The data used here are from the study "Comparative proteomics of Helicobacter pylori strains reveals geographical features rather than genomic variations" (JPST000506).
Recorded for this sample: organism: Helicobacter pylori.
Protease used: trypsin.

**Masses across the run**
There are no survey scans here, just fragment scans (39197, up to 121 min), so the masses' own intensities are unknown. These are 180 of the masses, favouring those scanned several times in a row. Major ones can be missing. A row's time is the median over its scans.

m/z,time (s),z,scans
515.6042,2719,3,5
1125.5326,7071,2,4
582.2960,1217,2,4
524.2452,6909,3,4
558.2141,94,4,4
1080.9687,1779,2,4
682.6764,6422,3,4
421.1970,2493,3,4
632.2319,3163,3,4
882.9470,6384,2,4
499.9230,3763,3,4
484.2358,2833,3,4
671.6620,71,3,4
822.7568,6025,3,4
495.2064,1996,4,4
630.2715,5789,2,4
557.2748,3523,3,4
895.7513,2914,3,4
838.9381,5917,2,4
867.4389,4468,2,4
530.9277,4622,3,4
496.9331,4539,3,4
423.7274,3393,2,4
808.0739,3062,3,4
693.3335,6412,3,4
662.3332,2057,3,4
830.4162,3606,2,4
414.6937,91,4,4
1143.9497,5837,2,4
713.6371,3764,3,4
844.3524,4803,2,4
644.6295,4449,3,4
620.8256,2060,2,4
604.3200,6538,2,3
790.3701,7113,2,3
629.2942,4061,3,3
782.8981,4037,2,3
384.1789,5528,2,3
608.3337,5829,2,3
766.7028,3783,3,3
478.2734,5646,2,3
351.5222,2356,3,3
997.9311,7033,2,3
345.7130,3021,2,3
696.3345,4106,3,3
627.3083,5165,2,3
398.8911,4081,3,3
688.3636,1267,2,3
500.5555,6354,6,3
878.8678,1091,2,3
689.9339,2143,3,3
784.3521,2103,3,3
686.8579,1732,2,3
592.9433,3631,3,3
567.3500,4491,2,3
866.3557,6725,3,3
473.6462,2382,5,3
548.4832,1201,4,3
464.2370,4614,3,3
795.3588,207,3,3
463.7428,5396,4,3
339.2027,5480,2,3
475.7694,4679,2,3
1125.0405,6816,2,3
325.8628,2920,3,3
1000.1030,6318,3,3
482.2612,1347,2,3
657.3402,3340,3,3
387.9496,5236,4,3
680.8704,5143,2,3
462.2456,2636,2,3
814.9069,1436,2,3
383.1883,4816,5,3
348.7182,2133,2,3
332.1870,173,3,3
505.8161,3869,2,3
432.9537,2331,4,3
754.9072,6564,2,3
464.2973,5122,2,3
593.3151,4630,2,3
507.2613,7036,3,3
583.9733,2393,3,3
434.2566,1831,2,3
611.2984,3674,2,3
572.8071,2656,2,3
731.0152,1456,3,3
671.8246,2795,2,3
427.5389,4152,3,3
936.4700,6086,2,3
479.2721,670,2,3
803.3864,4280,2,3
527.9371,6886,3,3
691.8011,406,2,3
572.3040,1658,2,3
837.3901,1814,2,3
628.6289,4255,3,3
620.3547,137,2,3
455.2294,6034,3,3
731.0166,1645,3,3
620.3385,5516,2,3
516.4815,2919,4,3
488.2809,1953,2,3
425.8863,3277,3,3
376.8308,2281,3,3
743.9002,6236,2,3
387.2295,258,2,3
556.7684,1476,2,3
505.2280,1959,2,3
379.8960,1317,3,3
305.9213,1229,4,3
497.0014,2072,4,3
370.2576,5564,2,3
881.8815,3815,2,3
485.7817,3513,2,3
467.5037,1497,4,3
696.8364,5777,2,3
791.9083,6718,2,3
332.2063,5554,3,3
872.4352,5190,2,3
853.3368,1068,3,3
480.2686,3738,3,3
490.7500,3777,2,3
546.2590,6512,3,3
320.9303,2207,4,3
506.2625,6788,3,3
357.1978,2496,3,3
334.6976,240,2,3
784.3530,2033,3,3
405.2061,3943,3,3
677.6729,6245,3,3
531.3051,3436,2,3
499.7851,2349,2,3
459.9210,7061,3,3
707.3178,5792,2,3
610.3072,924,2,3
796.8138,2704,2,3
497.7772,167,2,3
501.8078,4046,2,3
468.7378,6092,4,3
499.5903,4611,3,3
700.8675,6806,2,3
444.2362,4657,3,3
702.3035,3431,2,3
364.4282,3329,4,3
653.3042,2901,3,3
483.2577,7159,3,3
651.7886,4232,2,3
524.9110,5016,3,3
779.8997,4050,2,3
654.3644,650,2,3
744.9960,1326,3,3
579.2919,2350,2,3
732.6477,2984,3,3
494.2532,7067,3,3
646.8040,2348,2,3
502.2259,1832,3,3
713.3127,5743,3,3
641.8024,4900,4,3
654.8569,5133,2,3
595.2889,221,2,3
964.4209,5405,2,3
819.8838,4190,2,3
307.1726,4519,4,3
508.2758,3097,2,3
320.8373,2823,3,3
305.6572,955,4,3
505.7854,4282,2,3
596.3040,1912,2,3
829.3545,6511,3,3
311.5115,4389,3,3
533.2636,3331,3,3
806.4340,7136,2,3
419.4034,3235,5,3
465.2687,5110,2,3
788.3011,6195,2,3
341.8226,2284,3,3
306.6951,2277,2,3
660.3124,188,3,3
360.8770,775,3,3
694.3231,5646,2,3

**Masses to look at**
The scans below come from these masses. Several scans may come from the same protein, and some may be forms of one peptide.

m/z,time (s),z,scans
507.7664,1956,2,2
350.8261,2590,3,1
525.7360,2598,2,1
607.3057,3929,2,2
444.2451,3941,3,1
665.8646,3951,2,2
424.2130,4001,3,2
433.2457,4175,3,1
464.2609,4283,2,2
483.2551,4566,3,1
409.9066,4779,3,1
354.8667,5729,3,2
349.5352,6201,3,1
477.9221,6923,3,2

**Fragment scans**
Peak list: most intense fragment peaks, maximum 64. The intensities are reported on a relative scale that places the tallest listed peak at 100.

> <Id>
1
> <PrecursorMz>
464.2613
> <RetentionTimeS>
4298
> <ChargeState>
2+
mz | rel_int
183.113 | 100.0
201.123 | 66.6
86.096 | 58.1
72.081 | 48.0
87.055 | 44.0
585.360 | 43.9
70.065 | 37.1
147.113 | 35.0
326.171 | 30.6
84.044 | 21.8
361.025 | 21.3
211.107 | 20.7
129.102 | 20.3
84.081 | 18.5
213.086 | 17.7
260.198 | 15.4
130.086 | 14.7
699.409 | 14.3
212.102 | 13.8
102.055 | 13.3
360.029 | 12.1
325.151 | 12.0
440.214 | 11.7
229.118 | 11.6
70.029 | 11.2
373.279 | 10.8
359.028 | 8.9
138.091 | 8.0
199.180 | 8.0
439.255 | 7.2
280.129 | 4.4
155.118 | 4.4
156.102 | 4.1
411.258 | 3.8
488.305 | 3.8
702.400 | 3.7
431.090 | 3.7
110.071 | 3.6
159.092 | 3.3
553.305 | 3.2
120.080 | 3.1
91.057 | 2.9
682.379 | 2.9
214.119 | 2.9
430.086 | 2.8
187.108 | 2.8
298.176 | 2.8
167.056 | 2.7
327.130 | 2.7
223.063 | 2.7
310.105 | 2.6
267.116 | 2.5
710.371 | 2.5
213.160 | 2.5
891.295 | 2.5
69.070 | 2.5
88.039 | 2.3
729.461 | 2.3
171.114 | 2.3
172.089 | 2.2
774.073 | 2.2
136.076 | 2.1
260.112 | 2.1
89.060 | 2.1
Peptide matches:
- EVNPDIIK	0.99
From: Sodium:calcium antiporter (BB468_04560, A0AB36S3T6)
Explained peaks: imm. P at 70.065, imm. V at 72.081, imm. E-H2O at 84.044, imm. K-NH3 at 84.081, imm. L/I at 86.096, imm. N at 87.055, imm. D at 88.039, a1 at 102.055, y1-H2O at 129.102, y1-NH3 at 130.086, y1 at 147.113, a2 at 201.123, b2-H2O at 211.107, internal NP at 212.102, internal PD at 213.086, internal VN at 214.119, b2 at 229.118, y2 at 260.198, b3-H2O at 325.151, internal PDI at 326.171, internal NPD at 327.130, y3 at 373.279, internal PDII at 439.255, b4 at 440.214, y4 at 488.305, y5 at 585.360, y6-NH3 at 682.379, y6 at 699.409

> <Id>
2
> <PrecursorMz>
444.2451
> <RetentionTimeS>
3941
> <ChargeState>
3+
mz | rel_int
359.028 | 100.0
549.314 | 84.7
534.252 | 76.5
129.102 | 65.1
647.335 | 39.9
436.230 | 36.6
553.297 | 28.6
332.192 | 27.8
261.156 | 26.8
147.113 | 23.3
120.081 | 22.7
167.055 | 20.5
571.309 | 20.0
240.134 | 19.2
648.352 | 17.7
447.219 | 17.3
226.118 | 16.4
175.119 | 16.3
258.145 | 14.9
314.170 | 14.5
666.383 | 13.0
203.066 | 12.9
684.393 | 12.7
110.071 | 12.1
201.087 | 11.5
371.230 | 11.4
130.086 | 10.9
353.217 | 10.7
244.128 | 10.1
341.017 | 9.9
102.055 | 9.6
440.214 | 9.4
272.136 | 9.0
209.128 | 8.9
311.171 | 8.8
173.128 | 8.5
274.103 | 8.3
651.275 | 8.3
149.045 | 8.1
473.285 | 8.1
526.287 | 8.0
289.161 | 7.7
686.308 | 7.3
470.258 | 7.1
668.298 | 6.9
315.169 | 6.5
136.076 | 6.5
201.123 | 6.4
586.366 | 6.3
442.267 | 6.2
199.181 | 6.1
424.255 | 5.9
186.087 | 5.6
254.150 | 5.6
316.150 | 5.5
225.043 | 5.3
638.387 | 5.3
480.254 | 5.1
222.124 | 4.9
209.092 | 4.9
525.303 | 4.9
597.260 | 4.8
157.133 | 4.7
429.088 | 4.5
Peptide matches:
- EKAELIISDANK	0.99
From: ATP synthase subunit b (atpF, Q9ZK77)
Explained peaks: a1 at 102.055, y1-H2O at 129.102, y1-NH3 at 130.086, y1 at 147.113, b2-H2O at 240.134, y2-NH3 at 244.128, b2 at 258.145, y2 at 261.156, internal SDA at 274.103, b3-H2O at 311.171, internal AEL at 314.170, y3-NH3 at 315.169, internal ISD at 316.150, y3 at 332.192, b4-H2O at 440.214, internal KAEL at 442.267, y4 at 447.219, y5 at 534.252, b5-H2O at 553.297, b5 at 571.309, y6 at 647.335, b6-H2O at 666.383, b6 at 684.393

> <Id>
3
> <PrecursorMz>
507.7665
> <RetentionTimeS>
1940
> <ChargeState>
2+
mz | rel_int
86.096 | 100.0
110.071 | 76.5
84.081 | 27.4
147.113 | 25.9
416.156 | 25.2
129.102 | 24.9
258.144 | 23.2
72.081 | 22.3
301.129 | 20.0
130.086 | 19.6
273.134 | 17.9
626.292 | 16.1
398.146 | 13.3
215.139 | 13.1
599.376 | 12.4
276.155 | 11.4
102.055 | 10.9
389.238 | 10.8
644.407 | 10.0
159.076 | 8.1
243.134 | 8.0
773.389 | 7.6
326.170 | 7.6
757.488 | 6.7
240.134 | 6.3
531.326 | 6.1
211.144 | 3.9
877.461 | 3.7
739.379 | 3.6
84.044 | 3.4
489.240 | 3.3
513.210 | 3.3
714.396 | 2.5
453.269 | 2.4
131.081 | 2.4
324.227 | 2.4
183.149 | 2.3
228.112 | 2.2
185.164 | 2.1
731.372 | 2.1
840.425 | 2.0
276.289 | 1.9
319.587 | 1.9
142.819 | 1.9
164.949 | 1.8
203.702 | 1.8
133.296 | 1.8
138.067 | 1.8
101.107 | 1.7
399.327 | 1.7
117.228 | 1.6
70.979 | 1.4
Peptide matches:
- HYDPIIEK	0.99
From: Sodium:calcium antiporter (BB468_04560, A0AB36S3T6)
Explained peaks: imm. E-H2O at 84.044, imm. K-NH3 at 84.081, imm. L/I at 86.096, imm. K at 101.107, imm. E at 102.055, imm. H at 110.071, y1-H2O at 129.102, y1-NH3 at 130.086, y1 at 147.113, internal PI-CO at 183.149, internal PI at 211.144, internal IE-CO at 215.139, internal IE at 243.134, y2-H2O at 258.144, a2 at 273.134, y2 at 276.155, b2 at 301.129, internal PII at 324.227, internal DPI at 326.170, y3 at 389.238, b3-H2O at 398.146, b3 at 416.156, internal PIIE at 453.269, b4 at 513.210, y5 at 599.376, b5 at 626.292, y6 at 714.396, b6 at 739.379, y7 at 877.461

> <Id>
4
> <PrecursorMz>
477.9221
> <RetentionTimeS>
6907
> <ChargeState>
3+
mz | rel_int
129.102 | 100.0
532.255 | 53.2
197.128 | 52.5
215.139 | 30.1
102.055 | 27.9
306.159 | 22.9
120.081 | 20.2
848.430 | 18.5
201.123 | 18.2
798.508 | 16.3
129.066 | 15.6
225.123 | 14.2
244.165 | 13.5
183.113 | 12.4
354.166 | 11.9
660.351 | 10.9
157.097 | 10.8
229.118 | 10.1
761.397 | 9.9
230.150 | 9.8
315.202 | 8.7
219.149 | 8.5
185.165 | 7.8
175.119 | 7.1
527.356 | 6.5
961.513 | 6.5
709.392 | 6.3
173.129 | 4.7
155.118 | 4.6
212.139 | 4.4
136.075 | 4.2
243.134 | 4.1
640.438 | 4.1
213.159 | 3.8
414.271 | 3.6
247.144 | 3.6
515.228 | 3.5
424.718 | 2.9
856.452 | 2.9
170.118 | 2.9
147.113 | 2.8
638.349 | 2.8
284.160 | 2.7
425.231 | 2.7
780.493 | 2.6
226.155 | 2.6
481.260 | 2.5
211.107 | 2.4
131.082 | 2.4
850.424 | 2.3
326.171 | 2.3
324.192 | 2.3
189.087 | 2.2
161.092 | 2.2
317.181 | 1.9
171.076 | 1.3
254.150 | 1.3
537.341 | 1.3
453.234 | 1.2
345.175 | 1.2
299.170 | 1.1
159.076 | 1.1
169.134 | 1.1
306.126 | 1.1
Peptide matches:
- EIEVLSTKPEMR	0.99
From: Large ribosomal subunit protein bL31 (rpmE, P66185)
Explained peaks: a1 at 102.055, y1 at 175.119, a2 at 215.139, b2-H2O at 225.123, b2 at 243.134, internal STK-H2O at 299.170, y2 at 306.159, internal STK at 317.181, b3-H2O at 354.166, y7^2 at 424.718, b4-H2O at 453.234, y8^2 at 481.260, y4-NH3 at 515.228, y4 at 532.255, y5 at 660.351, y6 at 761.397, y7 at 848.430, y8 at 961.513
Apparently also in the isolation window: GVGTILVAPK (2+), giving y1 at 147.113, b2 at 157.097, y2 at 244.165, y3 at 315.202, y4 at 414.271, y5 at 527.356, y6 at 640.438, y8 at 798.508

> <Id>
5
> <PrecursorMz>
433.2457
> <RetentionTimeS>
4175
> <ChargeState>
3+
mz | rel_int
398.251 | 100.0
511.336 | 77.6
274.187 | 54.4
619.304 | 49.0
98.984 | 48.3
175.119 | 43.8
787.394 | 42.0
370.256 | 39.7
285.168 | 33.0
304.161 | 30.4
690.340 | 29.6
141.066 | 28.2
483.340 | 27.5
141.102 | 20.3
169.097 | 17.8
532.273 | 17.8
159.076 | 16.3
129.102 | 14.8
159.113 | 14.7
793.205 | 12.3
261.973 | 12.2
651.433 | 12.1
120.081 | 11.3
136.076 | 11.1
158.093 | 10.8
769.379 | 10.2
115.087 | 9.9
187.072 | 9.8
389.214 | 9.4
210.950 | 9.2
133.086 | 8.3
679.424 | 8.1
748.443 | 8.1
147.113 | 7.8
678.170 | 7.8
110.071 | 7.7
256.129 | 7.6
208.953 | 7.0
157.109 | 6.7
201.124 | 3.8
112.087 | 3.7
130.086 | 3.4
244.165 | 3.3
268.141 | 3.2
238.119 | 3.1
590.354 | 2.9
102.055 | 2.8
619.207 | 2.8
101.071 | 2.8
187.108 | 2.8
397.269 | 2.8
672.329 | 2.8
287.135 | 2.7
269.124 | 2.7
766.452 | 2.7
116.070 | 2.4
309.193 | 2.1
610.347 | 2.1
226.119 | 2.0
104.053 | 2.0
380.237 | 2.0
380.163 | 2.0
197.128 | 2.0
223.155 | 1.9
Peptide matches:
- RQILPASVEER	0.99
From: Epoxyqueuosine reductase QueH (queH, A0A1Q9JC05)
Explained peaks: imm. Q at 101.071, imm. E at 102.055, imm. R-NH3 at 112.087, internal AS-H2O at 141.066, internal PA-CO at 141.102, y1-H2O at 157.109, y1-NH3 at 158.093, internal AS at 159.076, internal SV-CO at 159.113, internal PA at 169.097, y1 at 175.119, internal SV at 187.108, internal PAS-H2O at 238.119, internal PAS at 256.129, b2-NH3 at 268.141, b2 at 285.168, y2-NH3 at 287.135, y2 at 304.161, a3 at 370.256, b3-H2O at 380.237, b3 at 398.251, a4 at 483.340, b4 at 511.336, y4 at 532.273, y5 at 619.304, a6 at 651.433, y6-H2O at 672.329, b6 at 679.424, y6 at 690.340, b7-H2O at 748.443, b7 at 766.452, y7-H2O at 769.379, y7 at 787.394

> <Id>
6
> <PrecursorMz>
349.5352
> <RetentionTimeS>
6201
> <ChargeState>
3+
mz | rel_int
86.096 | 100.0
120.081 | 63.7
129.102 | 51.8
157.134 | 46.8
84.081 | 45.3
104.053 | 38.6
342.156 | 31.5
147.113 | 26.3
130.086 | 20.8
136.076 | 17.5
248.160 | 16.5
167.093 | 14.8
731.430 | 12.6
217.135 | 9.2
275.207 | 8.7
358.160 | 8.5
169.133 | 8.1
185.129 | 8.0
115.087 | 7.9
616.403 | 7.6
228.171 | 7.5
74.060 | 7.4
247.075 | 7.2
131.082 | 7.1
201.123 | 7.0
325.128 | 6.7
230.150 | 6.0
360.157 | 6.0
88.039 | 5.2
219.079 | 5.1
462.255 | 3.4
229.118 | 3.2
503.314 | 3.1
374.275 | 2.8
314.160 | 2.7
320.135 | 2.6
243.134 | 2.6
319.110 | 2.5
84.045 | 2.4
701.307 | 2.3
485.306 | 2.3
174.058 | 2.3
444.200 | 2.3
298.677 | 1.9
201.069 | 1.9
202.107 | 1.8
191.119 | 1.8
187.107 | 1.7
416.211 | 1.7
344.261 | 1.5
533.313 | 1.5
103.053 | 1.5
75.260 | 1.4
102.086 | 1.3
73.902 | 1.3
Peptide matches:
- ALMDLEVKK	0.99
From: ATP synthase subunit b (atpF, Q9ZK77)
Explained peaks: y1^2 at 74.060, imm. E-H2O at 84.045, imm. K-NH3 at 84.081, imm. L/I at 86.096, imm. D at 88.039, imm. M at 104.053, y1-H2O at 129.102, y1-NH3 at 130.086, y1 at 147.113, a2 at 157.134, b2 at 185.129, internal DL-CO at 201.123, internal MD-CO at 219.079, internal VK at 228.171, internal DL at 229.118, internal LE at 243.134, internal MD at 247.075, y2 at 275.207, internal DLE at 358.160, internal LMD at 360.157, y3 at 374.275, y4-H2O at 485.306, y4 at 503.314, y5 at 616.403, y6 at 731.430

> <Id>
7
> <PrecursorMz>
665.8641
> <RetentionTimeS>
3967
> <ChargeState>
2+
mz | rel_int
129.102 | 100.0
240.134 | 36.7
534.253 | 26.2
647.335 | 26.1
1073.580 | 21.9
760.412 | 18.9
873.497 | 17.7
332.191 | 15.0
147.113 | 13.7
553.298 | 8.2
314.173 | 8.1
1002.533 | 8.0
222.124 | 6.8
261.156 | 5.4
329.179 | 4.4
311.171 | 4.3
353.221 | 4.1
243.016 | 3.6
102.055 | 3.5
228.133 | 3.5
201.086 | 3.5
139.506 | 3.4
The same neutral mass as scan 2, in a different charge state and at about the same time. The peaks in common include scan 2's y1, y2, y3, y5 and y6.
Peptide matches:
- EKAELIISDANK	0.99
From: ATP synthase subunit b (atpF, Q9ZK77)
Explained peaks: a1 at 102.055, y1-H2O at 129.102, y1 at 147.113, internal AE at 201.086, b2-H2O at 240.134, y2 at 261.156, b3-H2O at 311.171, b3 at 329.179, y3 at 332.191, y5 at 534.253, b5-H2O at 553.298, y6 at 647.335, y7 at 760.412, y8 at 873.497, y9 at 1002.533, y10 at 1073.580

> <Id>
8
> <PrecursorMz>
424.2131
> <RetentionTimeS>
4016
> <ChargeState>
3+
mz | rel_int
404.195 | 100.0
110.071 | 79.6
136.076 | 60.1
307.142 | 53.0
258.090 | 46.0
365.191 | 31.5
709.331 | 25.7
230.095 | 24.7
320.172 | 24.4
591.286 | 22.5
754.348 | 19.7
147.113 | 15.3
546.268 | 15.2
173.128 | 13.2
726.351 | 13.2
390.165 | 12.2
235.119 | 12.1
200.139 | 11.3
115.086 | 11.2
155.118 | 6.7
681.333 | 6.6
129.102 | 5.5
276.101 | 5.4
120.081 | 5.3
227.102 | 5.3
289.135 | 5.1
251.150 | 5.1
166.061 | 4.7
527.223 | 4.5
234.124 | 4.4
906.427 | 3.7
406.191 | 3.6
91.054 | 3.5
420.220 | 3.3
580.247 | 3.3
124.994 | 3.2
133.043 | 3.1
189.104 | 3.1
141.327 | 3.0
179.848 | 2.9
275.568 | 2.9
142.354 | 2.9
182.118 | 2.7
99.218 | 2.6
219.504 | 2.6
Peptide matches:
- [Carbamidomethyl]-GIHPEYIPC[Carbamidomethyl]K	0.50
- GIH[Carbamidomethyl]PEYIPC[Carbamidomethyl]K	0.20
The peaks do not settle the modification site.
From: Large ribosomal subunit protein bL31 (rpmE, P66185), if the peptide is right
Explained peaks (first sequence): imm. H at 110.071, y1-H2O at 129.102, imm. C(cam) at 133.043, imm. Y at 136.076, y1 at 147.113, a2 at 200.139, internal PE at 227.102, internal PC[Carbamidomethyl]-CO at 230.095, internal HP at 235.119, internal IH at 251.150, internal PC[Carbamidomethyl] at 258.090, y2 at 307.142, b3 at 365.191, internal PEY at 390.165, y3 at 404.195, internal HPEY at 527.223, b5 at 591.286, a6 at 726.351, b6 at 754.348, y7 at 906.427

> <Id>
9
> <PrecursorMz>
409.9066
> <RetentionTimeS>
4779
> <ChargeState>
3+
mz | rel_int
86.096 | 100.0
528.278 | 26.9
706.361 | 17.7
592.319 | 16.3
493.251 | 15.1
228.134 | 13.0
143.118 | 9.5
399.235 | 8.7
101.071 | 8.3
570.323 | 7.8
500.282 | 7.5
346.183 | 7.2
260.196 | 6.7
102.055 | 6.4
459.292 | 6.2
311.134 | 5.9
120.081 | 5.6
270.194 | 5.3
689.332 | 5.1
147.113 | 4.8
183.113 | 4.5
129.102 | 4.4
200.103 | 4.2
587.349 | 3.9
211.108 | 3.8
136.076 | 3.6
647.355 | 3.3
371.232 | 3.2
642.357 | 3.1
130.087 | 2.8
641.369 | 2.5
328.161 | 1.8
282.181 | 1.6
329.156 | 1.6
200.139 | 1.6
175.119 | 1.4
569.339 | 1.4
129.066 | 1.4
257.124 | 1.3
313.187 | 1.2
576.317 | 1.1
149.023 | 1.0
Peptide matches:
- RLEEIQAQLK	0.99
From: ATP synthase subunit b (atpF, Q9ZK77)
Explained peaks: imm. L/I at 86.096, imm. Q at 101.071, imm. E at 102.055, y1-H2O at 129.102, y1-NH3 at 130.087, y1 at 147.113, internal QA at 200.103, y2 at 260.196, b2 at 270.194, internal IQA at 313.187, internal QAQ at 328.161, y3-NH3 at 371.232, b3 at 399.235, y4 at 459.292, a4 at 500.282, b4 at 528.278, y5-NH3 at 570.323, y5 at 587.349, b5 at 641.369

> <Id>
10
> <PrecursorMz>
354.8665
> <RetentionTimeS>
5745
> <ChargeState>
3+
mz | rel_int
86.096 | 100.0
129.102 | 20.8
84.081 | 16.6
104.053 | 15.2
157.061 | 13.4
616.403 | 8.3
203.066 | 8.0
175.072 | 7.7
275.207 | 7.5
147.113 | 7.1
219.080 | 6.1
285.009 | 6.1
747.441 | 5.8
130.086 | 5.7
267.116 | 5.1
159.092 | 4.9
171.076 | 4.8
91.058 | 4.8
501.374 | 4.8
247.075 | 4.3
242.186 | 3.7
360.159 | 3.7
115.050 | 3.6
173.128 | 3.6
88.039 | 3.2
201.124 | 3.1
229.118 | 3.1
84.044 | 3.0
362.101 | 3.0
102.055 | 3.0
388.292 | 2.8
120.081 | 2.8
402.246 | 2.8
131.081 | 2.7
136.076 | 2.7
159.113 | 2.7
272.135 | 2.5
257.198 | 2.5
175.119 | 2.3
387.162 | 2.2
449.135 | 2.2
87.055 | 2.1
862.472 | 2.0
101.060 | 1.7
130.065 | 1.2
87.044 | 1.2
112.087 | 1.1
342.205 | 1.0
Peptide matches:
- SLMDLEVKK	0.60
From: a variant or close relative of ATP synthase subunit b (atpF, Q9ZK77), if the peptide is right
Explained peaks: imm. E-H2O at 84.044, imm. K-NH3 at 84.081, imm. L/I at 86.096, imm. D at 88.039, imm. E at 102.055, imm. M at 104.053, y1-H2O at 129.102, y1-NH3 at 130.086, y1 at 147.113, a2 at 173.128, b2 at 201.124, internal MD-CO at 219.080, internal DL at 229.118, internal MD at 247.075, y2-H2O at 257.198, y2 at 275.207, internal LEV at 342.205, internal LMD at 360.159, y5 at 616.403, y7 at 862.472

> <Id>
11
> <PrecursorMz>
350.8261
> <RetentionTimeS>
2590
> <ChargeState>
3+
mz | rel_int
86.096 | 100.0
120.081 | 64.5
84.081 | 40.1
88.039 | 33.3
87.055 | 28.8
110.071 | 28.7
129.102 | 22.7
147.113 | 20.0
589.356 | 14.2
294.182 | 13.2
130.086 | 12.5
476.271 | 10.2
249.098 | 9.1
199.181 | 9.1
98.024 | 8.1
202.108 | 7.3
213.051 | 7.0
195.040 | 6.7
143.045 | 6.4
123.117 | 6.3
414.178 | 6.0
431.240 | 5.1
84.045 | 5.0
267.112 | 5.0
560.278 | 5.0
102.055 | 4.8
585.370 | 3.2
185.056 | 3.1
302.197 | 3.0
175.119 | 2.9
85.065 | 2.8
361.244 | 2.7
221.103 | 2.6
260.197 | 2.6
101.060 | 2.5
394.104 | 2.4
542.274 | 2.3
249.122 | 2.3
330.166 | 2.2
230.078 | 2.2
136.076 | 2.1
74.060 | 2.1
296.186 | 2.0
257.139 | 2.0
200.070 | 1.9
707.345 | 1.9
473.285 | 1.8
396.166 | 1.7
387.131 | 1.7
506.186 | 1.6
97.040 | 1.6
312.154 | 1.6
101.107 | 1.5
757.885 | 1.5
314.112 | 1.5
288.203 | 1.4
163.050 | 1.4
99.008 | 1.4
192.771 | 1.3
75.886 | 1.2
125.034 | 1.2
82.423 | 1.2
Peptide matches:
- NDNFEHFK	0.99
From: Epoxyqueuosine reductase QueH (queH, A0A1Q9JC05)
Explained peaks: y1^2 at 74.060, imm. E-H2O at 84.045, imm. K-NH3 at 84.081, a1 at 87.055, imm. D at 88.039, imm. K at 101.107, imm. E at 102.055, imm. H at 110.071, imm. F at 120.081, y1-H2O at 129.102, y1-NH3 at 130.086, y1 at 147.113, b2-NH3 at 213.051, b2 at 230.078, y2 at 294.182, internal FEH-H2O at 396.166, internal FEH at 414.178, y3 at 431.240, internal DNFE at 506.186, y4-H2O at 542.274, y4 at 560.278, y5 at 707.345

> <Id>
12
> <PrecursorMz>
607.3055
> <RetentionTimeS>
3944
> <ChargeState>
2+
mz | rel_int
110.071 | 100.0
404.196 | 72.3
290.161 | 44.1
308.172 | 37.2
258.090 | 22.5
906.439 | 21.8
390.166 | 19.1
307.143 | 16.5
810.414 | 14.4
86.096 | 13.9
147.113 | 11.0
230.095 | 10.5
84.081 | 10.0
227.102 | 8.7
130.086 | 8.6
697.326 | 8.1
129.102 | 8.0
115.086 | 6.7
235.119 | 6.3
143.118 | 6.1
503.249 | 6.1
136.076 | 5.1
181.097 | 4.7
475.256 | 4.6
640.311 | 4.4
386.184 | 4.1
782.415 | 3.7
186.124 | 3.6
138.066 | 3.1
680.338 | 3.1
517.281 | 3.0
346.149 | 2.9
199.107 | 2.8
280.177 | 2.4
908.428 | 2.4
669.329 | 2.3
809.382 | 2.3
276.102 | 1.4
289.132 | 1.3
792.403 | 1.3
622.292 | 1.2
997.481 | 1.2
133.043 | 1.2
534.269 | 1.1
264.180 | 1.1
Peptide matches:
- GIHPEYIPC[Carbamidomethyl]K	0.99
From: Large ribosomal subunit protein bL31 (rpmE, P66185)
Explained peaks: imm. K-NH3 at 84.081, imm. L/I at 86.096, imm. H at 110.071, y1-H2O at 129.102, y1-NH3 at 130.086, imm. C(cam) at 133.043, imm. Y at 136.076, a2 at 143.118, y1 at 147.113, internal PE-CO at 199.107, internal PE at 227.102, internal PC[Carbamidomethyl]-CO at 230.095, internal HP at 235.119, internal PC[Carbamidomethyl] at 258.090, a3 at 280.177, y2-H2O at 289.132, b3-H2O at 290.161, y2 at 307.143, b3 at 308.172, y3-H2O at 386.184, internal PEY at 390.166, y3 at 404.196, internal PEYI at 503.249, y4 at 517.281, b5 at 534.269, y5 at 680.338, b6 at 697.326, a7 at 782.415, b7-H2O at 792.403, y6 at 809.382, b7 at 810.414, y7 at 906.439

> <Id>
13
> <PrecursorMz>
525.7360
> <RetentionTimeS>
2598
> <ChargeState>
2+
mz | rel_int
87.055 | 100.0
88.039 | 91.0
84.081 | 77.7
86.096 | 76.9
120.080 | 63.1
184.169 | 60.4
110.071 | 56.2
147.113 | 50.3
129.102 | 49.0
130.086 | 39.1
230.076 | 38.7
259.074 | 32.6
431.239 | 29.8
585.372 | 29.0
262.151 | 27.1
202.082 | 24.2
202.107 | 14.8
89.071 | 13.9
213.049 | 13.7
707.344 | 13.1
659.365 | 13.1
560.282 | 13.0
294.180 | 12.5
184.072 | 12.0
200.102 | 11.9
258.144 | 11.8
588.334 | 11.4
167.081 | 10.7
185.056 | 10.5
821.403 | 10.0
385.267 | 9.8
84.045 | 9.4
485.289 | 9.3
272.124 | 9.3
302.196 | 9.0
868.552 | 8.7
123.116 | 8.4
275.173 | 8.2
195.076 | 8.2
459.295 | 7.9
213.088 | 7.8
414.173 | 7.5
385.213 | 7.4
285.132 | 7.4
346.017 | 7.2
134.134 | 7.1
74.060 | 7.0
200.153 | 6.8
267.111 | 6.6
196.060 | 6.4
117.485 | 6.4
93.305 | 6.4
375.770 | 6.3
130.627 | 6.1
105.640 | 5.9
The same neutral mass as scan 11, at another charge and at about the same time. The peaks in common include that scan's b2, y1, y2, y3, y4 and y5.
Peptide matches:
- NDNFEHFK	0.99
From: Epoxyqueuosine reductase QueH (queH, A0A1Q9JC05)
Explained peaks: imm. E-H2O at 84.045, imm. K-NH3 at 84.081, a1 at 87.055, imm. D at 88.039, imm. H at 110.071, imm. F at 120.080, y1-H2O at 129.102, y1-NH3 at 130.086, y1 at 147.113, a2 at 202.082, b2-NH3 at 213.049, b2 at 230.076, y2 at 294.180, internal FEH at 414.173, y3 at 431.239, y4 at 560.282, y5 at 707.344

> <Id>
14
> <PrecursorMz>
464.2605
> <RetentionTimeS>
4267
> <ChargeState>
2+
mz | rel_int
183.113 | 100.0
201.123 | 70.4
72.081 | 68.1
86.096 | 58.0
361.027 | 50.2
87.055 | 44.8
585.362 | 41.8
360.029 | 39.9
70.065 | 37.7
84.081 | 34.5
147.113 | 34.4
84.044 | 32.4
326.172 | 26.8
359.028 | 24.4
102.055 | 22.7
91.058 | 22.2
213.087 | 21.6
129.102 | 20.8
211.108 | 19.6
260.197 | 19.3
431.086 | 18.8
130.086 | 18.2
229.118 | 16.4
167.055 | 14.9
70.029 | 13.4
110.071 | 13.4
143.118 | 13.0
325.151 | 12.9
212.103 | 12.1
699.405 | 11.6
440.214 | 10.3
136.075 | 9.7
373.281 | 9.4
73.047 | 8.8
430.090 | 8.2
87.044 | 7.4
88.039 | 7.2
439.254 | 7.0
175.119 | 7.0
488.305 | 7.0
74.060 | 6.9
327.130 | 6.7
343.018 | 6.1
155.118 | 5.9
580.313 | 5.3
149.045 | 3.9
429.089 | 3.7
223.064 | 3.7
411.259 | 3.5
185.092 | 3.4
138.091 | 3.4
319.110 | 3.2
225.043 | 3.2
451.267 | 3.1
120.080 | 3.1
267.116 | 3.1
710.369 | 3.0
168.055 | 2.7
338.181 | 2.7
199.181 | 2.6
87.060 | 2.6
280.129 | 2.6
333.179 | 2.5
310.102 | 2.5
Same precursor as scan 1. Recurring here: that scan's b2, b4, y1, y2, y3, y4, y5 and y6.
Peptide matches:
- EVNPDIIK	0.99
From: Sodium:calcium antiporter (BB468_04560, A0AB36S3T6)
Explained peaks: imm. P at 70.065, imm. V at 72.081, imm. E-H2O at 84.044, imm. K-NH3 at 84.081, imm. L/I at 86.096, imm. N at 87.055, imm. D at 88.039, a1 at 102.055, y1-H2O at 129.102, y1-NH3 at 130.086, y1 at 147.113, internal PD-CO at 185.092, a2 at 201.123, b2-H2O at 211.108, internal NP at 212.103, internal PD at 213.087, b2 at 229.118, y2 at 260.197, b3-H2O at 325.151, internal PDI at 326.172, internal NPD at 327.130, y3 at 373.281, internal PDII at 439.254, b4 at 440.214, y4 at 488.305, y5 at 585.362, y6 at 699.405

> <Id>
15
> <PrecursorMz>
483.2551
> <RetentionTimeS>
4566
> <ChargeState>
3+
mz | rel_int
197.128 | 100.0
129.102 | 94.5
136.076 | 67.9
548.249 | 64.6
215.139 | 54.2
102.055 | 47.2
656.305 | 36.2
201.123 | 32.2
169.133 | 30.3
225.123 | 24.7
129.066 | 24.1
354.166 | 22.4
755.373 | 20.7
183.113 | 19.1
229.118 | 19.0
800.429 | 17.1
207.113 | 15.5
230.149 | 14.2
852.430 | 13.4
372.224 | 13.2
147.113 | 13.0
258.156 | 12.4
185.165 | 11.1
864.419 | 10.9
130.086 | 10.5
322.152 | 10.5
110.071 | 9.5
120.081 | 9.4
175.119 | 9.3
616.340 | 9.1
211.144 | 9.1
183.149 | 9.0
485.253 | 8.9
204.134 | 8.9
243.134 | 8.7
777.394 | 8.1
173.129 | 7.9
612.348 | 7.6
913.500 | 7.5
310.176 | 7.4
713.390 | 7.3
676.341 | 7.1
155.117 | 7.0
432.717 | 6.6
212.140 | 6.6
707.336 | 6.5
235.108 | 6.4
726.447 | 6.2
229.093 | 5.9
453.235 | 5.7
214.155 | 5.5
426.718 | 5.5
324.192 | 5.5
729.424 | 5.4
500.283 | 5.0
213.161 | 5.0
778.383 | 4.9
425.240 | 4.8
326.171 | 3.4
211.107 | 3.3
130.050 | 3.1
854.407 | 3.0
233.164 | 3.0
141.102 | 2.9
Relative to scan 4, this peptide measures about 16.00 Da heavier. The peaks in common include that scan's b2 and y1. Shifted by that mass: scan 4's y2 to 322.152, y4 to 548.249, y5 to 676.341, y6 to 777.394, y7 to 864.419.
Peptide matches:
- EIEVLSTKPEM[Oxidation]R	0.99
From: Large ribosomal subunit protein bL31 (rpmE, P66185)
Explained peaks: a1 at 102.055, y1 at 175.119, a2 at 215.139, b2-H2O at 225.123, b2 at 243.134, y2-CH4SO at 258.156, y2 at 322.152, b3-H2O at 354.166, y7^2 at 432.717, b4-H2O at 453.235, y4 at 548.249, y5-CH4SO at 612.348, y5 at 676.341, y6-CH4SO at 713.390, y6 at 777.394, y7-CH4SO at 800.429, y7 at 864.419

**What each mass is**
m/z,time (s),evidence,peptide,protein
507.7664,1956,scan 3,HYDPIIEK,Sodium:calcium antiporter (A0AB36S3T6)
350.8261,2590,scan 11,NDNFEHFK,queH
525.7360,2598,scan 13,NDNFEHFK,queH
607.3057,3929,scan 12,GIHPEYIPC[Carbamidomethyl]K,rpmE
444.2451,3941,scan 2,EKAELIISDANK,atpF
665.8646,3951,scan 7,EKAELIISDANK,atpF
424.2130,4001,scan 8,[Carbamidomethyl]-GIHPEYIPC[Carbamidomethyl]K (uncertain),"rpmE, if the peptide is right"
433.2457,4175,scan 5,RQILPASVEER,queH
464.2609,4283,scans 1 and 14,EVNPDIIK,Sodium:calcium antiporter (A0AB36S3T6)
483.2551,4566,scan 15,EIEVLSTKPEM[Oxidation]R,rpmE
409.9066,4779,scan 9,RLEEIQAQLK,atpF
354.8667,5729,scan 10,SLMDLEVKK (uncertain),"a variant or close relative of atpF, if the peptide is right"
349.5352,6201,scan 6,ALMDLEVKK,atpF
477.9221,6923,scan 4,EIEVLSTKPEMR,rpmE

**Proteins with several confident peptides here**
- Scans 1, 3 and 14: 2 peptides of Sodium:calcium antiporter (BB468_04560, A0AB36S3T6). These scans cover residues 77-84 and 105-112 of its 207 residues.
- Scans 2, 6, 7 and 9: 3 peptides of ATP synthase subunit b (atpF, Q9ZK77). These scans cover residues 65-74, 92-103 and 129-137 of its 171 residues. Scan 10 may belong here too.
- Scans 4, 12 and 15: 2 peptides of Large ribosomal subunit protein bL31 (rpmE, P66185). These scans cover residues 4-13 and 22-33 of its 67 residues. Scan 8 may belong here too.
- Scans 5, 11 and 13: 2 peptides of Epoxyqueuosine reductase QueH (queH, A0A1Q9JC05). These scans cover residues 145-152 and 200-210 of its 368 residues.